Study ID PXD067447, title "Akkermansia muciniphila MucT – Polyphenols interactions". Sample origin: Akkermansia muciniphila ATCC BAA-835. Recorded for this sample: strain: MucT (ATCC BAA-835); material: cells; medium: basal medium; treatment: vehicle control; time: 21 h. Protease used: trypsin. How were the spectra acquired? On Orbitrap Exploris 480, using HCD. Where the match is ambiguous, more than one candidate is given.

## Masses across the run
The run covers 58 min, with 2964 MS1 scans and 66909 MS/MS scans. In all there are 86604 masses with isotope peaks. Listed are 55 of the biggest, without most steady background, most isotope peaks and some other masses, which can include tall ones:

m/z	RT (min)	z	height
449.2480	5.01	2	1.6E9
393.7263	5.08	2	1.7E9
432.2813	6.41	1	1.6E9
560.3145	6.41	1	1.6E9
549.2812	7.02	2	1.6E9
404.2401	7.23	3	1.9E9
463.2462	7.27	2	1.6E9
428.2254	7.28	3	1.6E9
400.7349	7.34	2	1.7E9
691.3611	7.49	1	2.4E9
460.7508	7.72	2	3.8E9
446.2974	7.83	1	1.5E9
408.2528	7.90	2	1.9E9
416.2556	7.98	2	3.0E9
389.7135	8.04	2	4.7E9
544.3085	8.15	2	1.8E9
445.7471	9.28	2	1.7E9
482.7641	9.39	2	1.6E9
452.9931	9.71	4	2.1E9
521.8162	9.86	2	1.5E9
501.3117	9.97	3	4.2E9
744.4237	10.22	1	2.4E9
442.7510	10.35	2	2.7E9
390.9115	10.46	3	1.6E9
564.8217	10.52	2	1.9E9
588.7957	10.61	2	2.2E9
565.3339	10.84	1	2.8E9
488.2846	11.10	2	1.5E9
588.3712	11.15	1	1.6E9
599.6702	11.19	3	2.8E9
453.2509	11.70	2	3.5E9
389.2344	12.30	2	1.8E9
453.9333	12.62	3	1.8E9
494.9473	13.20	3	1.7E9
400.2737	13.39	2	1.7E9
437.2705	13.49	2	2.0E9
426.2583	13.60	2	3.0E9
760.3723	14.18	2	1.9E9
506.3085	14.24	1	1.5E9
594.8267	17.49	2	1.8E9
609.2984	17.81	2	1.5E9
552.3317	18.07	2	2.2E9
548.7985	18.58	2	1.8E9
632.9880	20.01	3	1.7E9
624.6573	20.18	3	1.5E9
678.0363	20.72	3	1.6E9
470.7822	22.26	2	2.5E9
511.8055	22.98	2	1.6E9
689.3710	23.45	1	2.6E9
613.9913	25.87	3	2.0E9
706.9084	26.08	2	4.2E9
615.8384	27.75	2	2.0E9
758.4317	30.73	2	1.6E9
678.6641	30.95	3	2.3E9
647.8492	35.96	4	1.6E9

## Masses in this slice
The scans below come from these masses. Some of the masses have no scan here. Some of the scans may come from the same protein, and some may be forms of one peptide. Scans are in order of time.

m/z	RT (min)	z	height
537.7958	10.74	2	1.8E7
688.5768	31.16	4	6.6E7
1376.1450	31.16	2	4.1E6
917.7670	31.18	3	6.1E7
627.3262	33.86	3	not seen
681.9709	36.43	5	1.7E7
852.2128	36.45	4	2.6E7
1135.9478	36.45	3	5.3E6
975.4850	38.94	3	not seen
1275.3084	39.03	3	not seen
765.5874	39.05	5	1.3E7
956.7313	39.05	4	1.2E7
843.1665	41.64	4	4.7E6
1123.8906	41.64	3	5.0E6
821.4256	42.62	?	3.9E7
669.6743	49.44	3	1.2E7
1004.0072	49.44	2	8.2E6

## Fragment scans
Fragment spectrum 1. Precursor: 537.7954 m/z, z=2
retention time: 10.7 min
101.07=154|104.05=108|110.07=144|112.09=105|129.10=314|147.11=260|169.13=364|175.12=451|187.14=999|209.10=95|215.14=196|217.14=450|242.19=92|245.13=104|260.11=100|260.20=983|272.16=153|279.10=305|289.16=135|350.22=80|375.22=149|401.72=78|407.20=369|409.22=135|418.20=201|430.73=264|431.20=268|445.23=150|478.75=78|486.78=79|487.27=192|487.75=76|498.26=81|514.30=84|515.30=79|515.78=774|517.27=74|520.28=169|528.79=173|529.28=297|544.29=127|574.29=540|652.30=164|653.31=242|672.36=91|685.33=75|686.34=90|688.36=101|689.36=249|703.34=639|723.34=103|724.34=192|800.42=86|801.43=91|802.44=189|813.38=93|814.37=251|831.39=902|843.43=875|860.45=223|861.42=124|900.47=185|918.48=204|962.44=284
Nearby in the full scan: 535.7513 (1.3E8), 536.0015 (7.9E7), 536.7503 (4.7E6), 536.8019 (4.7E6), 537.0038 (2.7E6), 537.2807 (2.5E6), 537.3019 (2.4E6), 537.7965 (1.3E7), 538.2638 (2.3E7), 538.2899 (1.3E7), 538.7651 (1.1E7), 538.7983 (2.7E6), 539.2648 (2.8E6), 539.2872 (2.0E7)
Fragment assignments: 101.07: Q immonium | 104.05: M immonium | 112.09: R-17 immonium | 175.12: y1 | 187.14: a2 | 215.14: b2 | 272.16: b3 | 430.73: y7(2+) | 445.23: y3-17 | 478.75: y8-17(2+) | 487.27: y8(2+) | 528.79: parent-18(2+) | 529.28: parent-17(2+) | 544.29: y4-17 | 672.36: y5-17 | 843.43: y7-17 | 860.45: y7 | 900.47: b8
ID: TIGNQVMRR [high]
From: alpha-L-fucosidase (Amuc_0392, B2UNB9)
Probably co-isolated: IMQEGVENR (2+, m/z 538.26): 245.13: b2 | 289.16: y2 | 418.20: y3 | 517.27: y4 | 574.29: y5 | 703.34: y6 | 831.39: y7 | 962.44: y8

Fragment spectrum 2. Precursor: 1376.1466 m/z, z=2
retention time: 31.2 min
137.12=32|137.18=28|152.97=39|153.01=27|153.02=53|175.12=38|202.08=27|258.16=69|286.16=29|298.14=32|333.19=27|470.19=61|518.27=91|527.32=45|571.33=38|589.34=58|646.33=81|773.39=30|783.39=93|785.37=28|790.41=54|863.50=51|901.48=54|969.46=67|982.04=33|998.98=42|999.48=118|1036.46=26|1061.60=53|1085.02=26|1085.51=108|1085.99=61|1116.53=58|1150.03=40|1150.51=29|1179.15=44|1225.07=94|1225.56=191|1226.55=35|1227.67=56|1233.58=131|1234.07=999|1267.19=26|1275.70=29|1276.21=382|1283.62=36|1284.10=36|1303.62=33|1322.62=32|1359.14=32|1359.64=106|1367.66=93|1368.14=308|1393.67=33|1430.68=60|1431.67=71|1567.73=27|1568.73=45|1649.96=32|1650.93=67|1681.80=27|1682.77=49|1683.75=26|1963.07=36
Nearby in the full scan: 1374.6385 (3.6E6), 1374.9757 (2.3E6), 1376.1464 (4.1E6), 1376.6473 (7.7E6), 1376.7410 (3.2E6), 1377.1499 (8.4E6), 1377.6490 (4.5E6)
Fragment assignments: 175.12: y1 | 258.16: a2 | 286.16: b2 | 298.14: int. PAE | 333.19: y3 | 470.19: int. PAEGD | 518.27: y5 | 646.33: y6 | 783.39: y7 | 969.46: y8 | 998.98: y17(2+) | 1116.53: y9 | 1225.07: y22-17(2+) | 1225.56: y22-17(2+) 13C | 1233.58: y22(2+) | 1359.64: y11 | 1430.68: y12 | 1431.67: b14-18 | 1567.73: y13 | 1568.73: y13 13C
ID: WVPAEGDTTINHAGWFWHQGQASR [very high]
From: alpha-L-fucosidase (Amuc_0392, B2UNB9)
Probably co-isolated: SNPPPPSIPGGTPPPPSIPTPPAAPSVPK (2+, m/z 1376.24): 202.08: b2 | 527.32: y5 | 790.41: b8 | 863.50: y9 | 1061.60: y11

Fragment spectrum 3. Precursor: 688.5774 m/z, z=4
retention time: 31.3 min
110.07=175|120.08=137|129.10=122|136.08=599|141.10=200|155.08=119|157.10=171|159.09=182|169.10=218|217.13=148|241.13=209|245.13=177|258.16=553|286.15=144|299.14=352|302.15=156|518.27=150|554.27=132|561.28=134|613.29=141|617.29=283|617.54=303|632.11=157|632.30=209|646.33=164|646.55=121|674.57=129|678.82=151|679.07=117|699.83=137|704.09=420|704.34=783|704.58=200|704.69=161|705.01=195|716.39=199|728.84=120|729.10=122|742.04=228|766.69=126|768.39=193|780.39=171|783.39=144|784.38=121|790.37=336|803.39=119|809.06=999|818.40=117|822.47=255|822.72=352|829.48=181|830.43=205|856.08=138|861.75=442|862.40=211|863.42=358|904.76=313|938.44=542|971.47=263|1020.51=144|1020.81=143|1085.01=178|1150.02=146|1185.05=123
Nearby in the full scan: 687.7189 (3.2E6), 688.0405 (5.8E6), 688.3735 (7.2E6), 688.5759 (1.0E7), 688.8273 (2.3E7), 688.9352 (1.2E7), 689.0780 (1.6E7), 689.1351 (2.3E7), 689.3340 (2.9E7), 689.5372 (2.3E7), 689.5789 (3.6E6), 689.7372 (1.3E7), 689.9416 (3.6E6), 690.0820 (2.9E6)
The same neutral mass as scan 2, in a different charge state and at about the same time. Recurring here: scan 2's b2, y5, y6 and y7.
Fragment assignments: 110.07: H immonium | 120.08: F immonium | 159.09: W immonium | 245.13: y2-17 | 258.16: a2 | 286.15: b2 | 518.27: y5 | 617.29: y22(4+) | 617.54: y22(4+) 13C | 646.33: y6 | 766.69: y20(3+) | 783.39: y7 | 784.38: y13(2+) | 790.37: y21(3+) | 822.72: y22(3+) | 1085.01: y19(2+) | 1185.05: y21(2+)
ID: WVPAEGDTTINHAGWFWHQGQASR [high]
From: alpha-L-fucosidase (Amuc_0392, B2UNB9)

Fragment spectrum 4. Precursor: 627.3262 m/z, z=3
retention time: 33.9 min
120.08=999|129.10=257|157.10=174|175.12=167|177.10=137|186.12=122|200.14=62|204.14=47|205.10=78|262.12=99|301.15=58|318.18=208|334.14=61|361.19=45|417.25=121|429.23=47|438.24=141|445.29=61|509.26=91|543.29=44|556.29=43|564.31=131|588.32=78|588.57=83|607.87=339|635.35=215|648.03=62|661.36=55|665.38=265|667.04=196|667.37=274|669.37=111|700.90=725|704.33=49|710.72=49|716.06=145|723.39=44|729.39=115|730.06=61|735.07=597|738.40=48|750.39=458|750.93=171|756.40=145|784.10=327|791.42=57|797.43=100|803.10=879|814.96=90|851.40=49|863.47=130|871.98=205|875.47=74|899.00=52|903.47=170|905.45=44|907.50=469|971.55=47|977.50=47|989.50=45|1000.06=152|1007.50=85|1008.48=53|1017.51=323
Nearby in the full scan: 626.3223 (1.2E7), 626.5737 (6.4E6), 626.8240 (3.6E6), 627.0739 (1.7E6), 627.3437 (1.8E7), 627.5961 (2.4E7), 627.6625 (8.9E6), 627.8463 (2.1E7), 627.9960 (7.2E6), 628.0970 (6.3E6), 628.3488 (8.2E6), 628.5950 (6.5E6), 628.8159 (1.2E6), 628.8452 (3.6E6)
Fragment assignments: 120.08: F immonium | 129.10: y1-18 | 186.12: y2-18 | 204.14: y2 | 301.15: y3-17 | 318.18: y3 | 334.14: int. DAF | 361.19: int. FVN | 417.25: y4 | 438.24: b4-17 | 509.26: b9(2+) | 564.31: y5 | 635.35: y6 | 669.37: b6 | 738.40: b7-18 | 756.40: b7 | 863.47: y8 | 875.47: a8 | 903.47: b8 | 977.50: y9 | 1017.51: b9
ID: LGQRVDSFNIDAFVNGK [very high]
From: alpha-L-fucosidase (Amuc_0392, B2UNB9)

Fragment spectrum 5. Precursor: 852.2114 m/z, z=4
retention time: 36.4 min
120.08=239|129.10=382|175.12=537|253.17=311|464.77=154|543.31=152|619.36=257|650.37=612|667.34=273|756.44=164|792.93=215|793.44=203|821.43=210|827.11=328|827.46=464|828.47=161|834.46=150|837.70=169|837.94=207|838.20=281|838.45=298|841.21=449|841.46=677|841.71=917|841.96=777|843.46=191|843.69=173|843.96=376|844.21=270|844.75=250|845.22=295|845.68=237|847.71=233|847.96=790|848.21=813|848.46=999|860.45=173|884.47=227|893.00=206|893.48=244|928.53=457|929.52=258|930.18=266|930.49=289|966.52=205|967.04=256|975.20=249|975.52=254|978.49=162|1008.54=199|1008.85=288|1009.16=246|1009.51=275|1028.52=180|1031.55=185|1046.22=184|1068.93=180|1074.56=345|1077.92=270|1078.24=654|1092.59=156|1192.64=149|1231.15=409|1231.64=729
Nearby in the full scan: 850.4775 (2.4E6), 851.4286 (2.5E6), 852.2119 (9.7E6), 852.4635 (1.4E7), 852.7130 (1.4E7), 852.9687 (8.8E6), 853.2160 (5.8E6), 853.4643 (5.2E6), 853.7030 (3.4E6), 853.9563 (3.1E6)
Fragment assignments: 120.08: F immonium | 175.12: y1 | 253.17: b2-17 | 464.77: b9(2+) | 619.36: y5 | 650.37: y17(3+) | 756.44: b7 | 792.93: y14-17(2+) | 827.46: b8 | 847.71: parent-18(4+) | 847.96: parent-17(4+) | 848.21: parent-17(4+) 13C | 848.46: parent-17(4+) 13C2 | 860.45: y23(3+) | 893.00: y16-17(2+) | 928.53: b9 | 966.52: y17-17(2+) | 1008.54: y28(3+) | 1046.22: y29(3+) | 1074.56: y19-17(2+) | 1077.92: b30(3+) | 1078.24: b30(3+) 13C | 1231.15: b23(2+) | 1231.64: b23(2+) 13C
ID: LRITGSQATPCISEFSLFRQPAGAVRPSIFR [high]
From: alpha-L-fucosidase (Amuc_0392, B2UNB9)

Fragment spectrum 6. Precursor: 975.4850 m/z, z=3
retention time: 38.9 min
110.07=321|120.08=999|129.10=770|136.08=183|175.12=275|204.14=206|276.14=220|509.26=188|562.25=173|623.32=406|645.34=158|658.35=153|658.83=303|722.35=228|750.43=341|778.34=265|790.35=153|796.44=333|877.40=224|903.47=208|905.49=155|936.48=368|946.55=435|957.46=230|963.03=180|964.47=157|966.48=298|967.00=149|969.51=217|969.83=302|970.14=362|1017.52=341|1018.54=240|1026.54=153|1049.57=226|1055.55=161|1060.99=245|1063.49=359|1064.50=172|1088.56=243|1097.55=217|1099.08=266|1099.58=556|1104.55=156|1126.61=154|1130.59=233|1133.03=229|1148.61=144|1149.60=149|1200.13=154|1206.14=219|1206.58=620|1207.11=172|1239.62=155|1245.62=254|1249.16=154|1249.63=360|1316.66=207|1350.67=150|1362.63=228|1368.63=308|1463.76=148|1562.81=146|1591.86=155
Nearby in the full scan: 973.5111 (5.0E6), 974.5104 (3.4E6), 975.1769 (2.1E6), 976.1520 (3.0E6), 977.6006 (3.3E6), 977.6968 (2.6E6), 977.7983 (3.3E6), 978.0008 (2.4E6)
Relative to scan 4, this peptide measures about 1044.48 Da heavier. The peaks in common include that scan's b8, b9, b9(2+) and y2. Shifted by that mass: scan 4's y3 to 1362.63 (y12 here).
Fragment assignments: 120.08: F immonium | 129.10: y1-18 | 204.14: y2 | 509.26: b9(2+) | 562.25: y5 | 623.32: b11(2+) | 658.83: b12(2+) | 722.35: y13-18(2+) | 778.34: y7 | 877.40: y8 | 903.47: b8 | 1017.52: b9 | 1063.49: y9 | 1130.59: b10 | 1239.62: b22(2+) | 1245.62: b11 | 1316.66: b12 | 1362.63: y12 | 1463.76: b13 | 1562.81: b14
ID: LGQRVDSFNIDAFVNGKWVCIDNEGK [very high]
From: alpha-L-fucosidase (Amuc_0392, B2UNB9)

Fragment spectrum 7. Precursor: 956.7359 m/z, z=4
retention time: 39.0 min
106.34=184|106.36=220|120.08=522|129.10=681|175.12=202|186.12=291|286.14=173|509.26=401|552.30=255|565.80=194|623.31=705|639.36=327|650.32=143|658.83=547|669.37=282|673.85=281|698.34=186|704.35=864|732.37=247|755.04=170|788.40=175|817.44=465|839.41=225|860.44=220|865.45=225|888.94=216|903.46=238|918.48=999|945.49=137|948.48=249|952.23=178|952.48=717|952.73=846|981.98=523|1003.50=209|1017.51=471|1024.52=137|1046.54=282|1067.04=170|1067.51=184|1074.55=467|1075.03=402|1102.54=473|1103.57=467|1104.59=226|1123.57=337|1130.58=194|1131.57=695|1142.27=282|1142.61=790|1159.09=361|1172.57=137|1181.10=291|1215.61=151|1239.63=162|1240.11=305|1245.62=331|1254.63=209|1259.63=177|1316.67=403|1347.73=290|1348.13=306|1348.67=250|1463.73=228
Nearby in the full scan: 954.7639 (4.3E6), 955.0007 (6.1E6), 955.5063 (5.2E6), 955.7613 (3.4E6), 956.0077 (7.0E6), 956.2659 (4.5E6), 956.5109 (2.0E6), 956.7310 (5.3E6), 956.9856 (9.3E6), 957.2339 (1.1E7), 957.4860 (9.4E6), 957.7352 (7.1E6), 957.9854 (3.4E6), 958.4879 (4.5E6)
Against scan 6, this peptide measures about 899.48 Da heavier. Shared peaks include scan 6's b9(2+), b10, b11, b11(2+), b12, b12(2+), b13 and b22(2+).
Fragment assignments: 120.08: F immonium | 175.12: y1 | 186.12: int. GK | 509.26: b9(2+) | 552.30: y10(2+) | 565.80: b10(2+) | 623.31: b11(2+) | 650.32: b12-17(2+) | 658.83: b12(2+) | 669.37: b6 | 673.85: y12(2+) | 704.35: y6 | 732.37: b13(2+) | 788.40: b21(3+) | 817.44: y7 | 839.41: y15(2+) | 860.44: y23(3+) | 888.94: y16(2+) | 903.46: b8 | 918.48: y8 | 952.23: parent-18(4+) | 952.48: parent-17(4+) | 952.73: parent-17(4+) 13C | 981.98: y17(2+) | 1017.51: b9 | 1024.52: b18(2+) | 1074.55: y19(2+) | 1130.58: b10 | 1131.57: y20(2+) | 1172.57: y21-17(2+) | 1181.10: y21(2+) | 1215.61: y11-17 | 1239.63: b22(2+) | 1245.62: b11 | 1254.63: y22(2+) | 1316.67: b12 | 1463.73: b13
ID: LGQRVDSFNIDAFVNGKWVCIDNEGKTIGNQVMR [very high]
From: alpha-L-fucosidase (Amuc_0392, B2UNB9)

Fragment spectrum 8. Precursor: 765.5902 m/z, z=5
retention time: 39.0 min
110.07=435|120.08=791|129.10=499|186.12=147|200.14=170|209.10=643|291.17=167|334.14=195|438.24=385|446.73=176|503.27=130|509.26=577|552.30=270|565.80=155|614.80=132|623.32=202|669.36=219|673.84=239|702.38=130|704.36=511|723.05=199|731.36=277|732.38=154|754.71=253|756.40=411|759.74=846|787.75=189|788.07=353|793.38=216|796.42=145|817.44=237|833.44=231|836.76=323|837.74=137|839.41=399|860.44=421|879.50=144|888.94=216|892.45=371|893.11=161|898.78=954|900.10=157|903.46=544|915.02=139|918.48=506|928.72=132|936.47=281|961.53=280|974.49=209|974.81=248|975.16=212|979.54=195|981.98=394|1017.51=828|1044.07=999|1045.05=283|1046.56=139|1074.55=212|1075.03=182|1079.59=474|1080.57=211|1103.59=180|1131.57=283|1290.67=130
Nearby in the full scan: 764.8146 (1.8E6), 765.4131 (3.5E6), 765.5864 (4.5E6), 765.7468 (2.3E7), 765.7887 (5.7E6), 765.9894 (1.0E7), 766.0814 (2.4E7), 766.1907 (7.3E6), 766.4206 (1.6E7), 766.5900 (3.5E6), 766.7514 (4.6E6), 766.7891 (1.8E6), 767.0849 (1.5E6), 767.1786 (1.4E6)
Same neutral mass as scan 7, in a different charge state and at about the same time. Shared peaks include scan 7's y10(2+), y12(2+), y15(2+), y16(2+), y17(2+), y19(2+), y20(2+) and y23(3+).
Fragment assignments: 120.08: F immonium | 186.12: int. GK | 334.14: int. DAF | 438.24: b4-17 | 509.26: b9(2+) | 552.30: y10(2+) | 565.80: b10(2+) | 614.80: b11-17(2+) | 623.32: b11(2+) | 669.36: b6 | 673.84: y12(2+) | 704.36: y6 | 731.36: y13(2+) | 732.38: b13(2+) | 754.71: y20(3+) | 756.40: b7 | 817.44: y7 | 836.76: y22(3+) | 839.41: y15(2+) | 860.44: y23(3+) | 888.94: y16(2+) | 898.78: y24(3+) | 903.46: b8 | 918.48: y8 | 936.47: y25(3+) | 974.49: y26(3+) | 981.98: y17(2+) | 1017.51: b9 | 1046.56: y9 | 1074.55: y19(2+) | 1103.59: y10 | 1131.57: y20(2+)
ID: LGQRVDSFNIDAFVNGKWVCIDNEGKTIGNQVMR [very high]
From: alpha-L-fucosidase (Amuc_0392, B2UNB9)
Probably co-isolated: HAEEALAAVLESIKEGVKESGK (3+, m/z 765.75): 209.10: b2 | 291.17: y3 | 793.38: b8 | 833.44: y8 | 892.45: b9 | 961.53: y9

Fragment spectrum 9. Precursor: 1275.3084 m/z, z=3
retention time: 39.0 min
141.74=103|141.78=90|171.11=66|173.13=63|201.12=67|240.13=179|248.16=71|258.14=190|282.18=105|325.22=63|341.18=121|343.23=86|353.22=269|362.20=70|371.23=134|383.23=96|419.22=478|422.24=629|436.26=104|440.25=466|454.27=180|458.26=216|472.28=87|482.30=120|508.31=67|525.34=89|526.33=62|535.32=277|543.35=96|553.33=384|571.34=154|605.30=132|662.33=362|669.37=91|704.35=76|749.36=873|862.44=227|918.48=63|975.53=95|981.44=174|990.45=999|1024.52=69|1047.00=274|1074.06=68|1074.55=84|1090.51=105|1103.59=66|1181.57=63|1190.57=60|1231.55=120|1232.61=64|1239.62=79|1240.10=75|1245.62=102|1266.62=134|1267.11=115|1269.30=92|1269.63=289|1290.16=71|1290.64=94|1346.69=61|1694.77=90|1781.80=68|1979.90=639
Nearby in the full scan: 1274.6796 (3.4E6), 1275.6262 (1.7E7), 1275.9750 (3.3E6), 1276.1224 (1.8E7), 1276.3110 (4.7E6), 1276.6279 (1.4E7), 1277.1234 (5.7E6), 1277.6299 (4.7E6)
The same neutral mass as scan 7, at another charge and at about the same time. Recurring here: that scan's b6, b11, b18(2+), b22(2+), y6, y8 and y19(2+).
Fragment assignments: 171.11: b2 | 669.37: b6 | 704.35: y6 | 918.48: y8 | 1024.52: b18(2+) | 1074.06: b19(2+) | 1074.55: y19(2+) | 1103.59: y10 | 1239.62: b22(2+) | 1245.62: b11 | 1269.30: parent-18(3+) | 1269.63: parent-17(3+) | 1290.16: y23(2+) | 1346.69: y12
ID: LGQRVDSFNIDAFVNGKWVCIDNEGKTIGNQVMR [high]
From: alpha-L-fucosidase (Amuc_0392, B2UNB9)

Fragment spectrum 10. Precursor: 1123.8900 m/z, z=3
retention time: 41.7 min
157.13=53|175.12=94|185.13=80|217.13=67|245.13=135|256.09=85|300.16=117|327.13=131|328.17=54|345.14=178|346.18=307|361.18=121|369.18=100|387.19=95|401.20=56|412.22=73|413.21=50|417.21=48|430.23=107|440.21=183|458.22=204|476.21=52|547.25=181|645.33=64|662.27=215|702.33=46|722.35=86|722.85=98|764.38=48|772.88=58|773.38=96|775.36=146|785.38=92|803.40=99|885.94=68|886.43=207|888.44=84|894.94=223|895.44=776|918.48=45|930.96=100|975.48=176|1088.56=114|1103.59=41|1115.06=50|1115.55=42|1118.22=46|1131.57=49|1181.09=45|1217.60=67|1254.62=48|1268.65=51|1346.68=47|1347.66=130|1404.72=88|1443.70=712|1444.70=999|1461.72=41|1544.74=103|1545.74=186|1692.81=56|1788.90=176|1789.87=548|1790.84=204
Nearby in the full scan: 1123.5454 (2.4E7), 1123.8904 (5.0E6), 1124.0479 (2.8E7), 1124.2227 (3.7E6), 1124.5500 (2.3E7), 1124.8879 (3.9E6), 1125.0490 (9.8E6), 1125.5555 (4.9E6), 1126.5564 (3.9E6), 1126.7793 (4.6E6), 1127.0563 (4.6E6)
Compared with scan 9, the neutral mass is about 454.26 Da lighter. Recurring here: scan 9's y8, y10 and y12.
Fragment assignments: 175.12: y1 | 722.35: y13-18(2+) | 722.85: y13-17(2+) | 918.48: y8 | 1103.59: y10 | 1118.22: parent-17(3+) | 1131.57: y20(2+) | 1181.09: y21(2+) | 1217.60: b22-18(2+) | 1254.62: y22(2+) | 1346.68: y12 | 1347.66: y24(2+) | 1443.70: y13-18 | 1444.70: y13-17 | 1461.72: y13 | 1692.81: b15
ID: VDSFNIDAFVNGKWVCIDNEGKTIGNQVMR [high]
From: alpha-L-fucosidase (Amuc_0392, B2UNB9)
Probably co-isolated: ALDSAPFTPEELSLIDADADR (2+, m/z 1123.56): 185.13: b2 | 300.16: b3 | 361.18: y3 | 387.19: b4 | 458.22: b5 | 476.21: y4 | 547.25: y5 | 662.27: y6 | 775.36: y7 | 803.40: b8 | 888.44: y8 | 975.48: y9 | 1088.56: y10 | 1544.74: y14

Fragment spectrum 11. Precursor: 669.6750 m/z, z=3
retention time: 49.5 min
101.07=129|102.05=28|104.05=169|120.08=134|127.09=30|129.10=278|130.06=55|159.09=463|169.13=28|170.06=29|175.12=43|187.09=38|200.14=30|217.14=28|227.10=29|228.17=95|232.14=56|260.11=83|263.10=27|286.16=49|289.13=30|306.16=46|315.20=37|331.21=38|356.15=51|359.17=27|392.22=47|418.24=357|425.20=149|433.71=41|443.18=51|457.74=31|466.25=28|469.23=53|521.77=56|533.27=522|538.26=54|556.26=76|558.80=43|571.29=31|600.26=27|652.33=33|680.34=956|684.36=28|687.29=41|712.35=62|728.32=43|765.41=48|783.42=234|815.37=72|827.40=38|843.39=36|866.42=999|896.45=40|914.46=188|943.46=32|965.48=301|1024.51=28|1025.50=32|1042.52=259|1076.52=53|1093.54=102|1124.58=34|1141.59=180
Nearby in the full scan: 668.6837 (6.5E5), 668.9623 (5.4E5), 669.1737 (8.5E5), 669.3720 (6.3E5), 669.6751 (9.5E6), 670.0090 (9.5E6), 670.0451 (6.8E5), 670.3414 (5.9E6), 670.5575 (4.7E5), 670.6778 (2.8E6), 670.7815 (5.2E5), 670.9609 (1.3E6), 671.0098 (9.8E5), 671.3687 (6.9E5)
Fragment assignments: 101.07: Q immonium | 102.05: E immonium | 104.05: M immonium | 120.08: F immonium | 159.09: W immonium | 175.12: y1 | 227.10: int. PE | 228.17: b2 | 232.14: y2 | 260.11: int. MQ | 263.10: int. FD | 286.16: int. VW | 315.20: b3 | 331.21: y3 | 356.15: int. PEE | 359.17: int. MQV | 392.22: b7(2+) | 418.24: y4 | 425.20: y7-17(2+) | 433.71: y7(2+) | 443.18: int. SPEE | 457.74: b8(2+) | 469.23: int. PEEL | 521.77: b9(2+) | 533.27: y5 | 538.26: y9-18(2+) | 652.33: b6-18 | 680.34: y6 | 765.41: b7-18 | 783.42: b7 | 866.42: y7 | 896.45: b8-18 | 914.46: b8 | 965.48: y8 | 1024.51: b9-18 | 1025.50: b9-17 | 1042.52: b9 | 1076.52: y9-17 | 1093.54: y9 | 1124.58: b10-17 | 1141.59: b10
ID: VKSPEELMQVWFDSVGR [very high]
From: alpha-L-fucosidase (Amuc_0392, B2UNB9)

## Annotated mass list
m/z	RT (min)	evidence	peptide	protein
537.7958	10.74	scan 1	TIGNQVMRR	alpha-L-fucosidase (B2UNB9)
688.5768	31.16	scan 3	WVPAEGDTTINHAGWFWHQGQASR	alpha-L-fucosidase (B2UNB9)
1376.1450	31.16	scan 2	WVPAEGDTTINHAGWFWHQGQASR	alpha-L-fucosidase (B2UNB9)
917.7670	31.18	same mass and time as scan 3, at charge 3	WVPAEGDTTINHAGWFWHQGQASR	alpha-L-fucosidase (B2UNB9)
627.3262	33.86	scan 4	LGQRVDSFNIDAFVNGK	alpha-L-fucosidase (B2UNB9)
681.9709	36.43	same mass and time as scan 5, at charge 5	LRITGSQATPCISEFSLFRQPAGAVRPSIFR	alpha-L-fucosidase (B2UNB9)
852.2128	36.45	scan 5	LRITGSQATPCISEFSLFRQPAGAVRPSIFR	alpha-L-fucosidase (B2UNB9)
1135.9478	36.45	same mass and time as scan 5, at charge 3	LRITGSQATPCISEFSLFRQPAGAVRPSIFR	alpha-L-fucosidase (B2UNB9)
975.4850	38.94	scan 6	LGQRVDSFNIDAFVNGKWVCIDNEGK	alpha-L-fucosidase (B2UNB9)
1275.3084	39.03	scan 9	LGQRVDSFNIDAFVNGKWVCIDNEGKTIGNQVMR	alpha-L-fucosidase (B2UNB9)
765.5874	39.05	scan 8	LGQRVDSFNIDAFVNGKWVCIDNEGKTIGNQVMR	alpha-L-fucosidase (B2UNB9)
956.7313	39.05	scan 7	LGQRVDSFNIDAFVNGKWVCIDNEGKTIGNQVMR	alpha-L-fucosidase (B2UNB9)
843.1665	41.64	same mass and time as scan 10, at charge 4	VDSFNIDAFVNGKWVCIDNEGKTIGNQVMR	alpha-L-fucosidase (B2UNB9)
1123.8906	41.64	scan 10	VDSFNIDAFVNGKWVCIDNEGKTIGNQVMR	alpha-L-fucosidase (B2UNB9)
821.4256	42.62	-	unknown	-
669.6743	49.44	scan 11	VKSPEELMQVWFDSVGR	alpha-L-fucosidase (B2UNB9)
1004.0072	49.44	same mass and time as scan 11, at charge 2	VKSPEELMQVWFDSVGR	alpha-L-fucosidase (B2UNB9)

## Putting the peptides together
- Scans 1, 2, 3, 4, 5, 6, 7, 8, 9, 10 and 11: 8 peptides of alpha-L-fucosidase (Amuc_0392, B2UNB9). These scans cover residues 289-329, 432-466 and 478-508 of its 709 residues.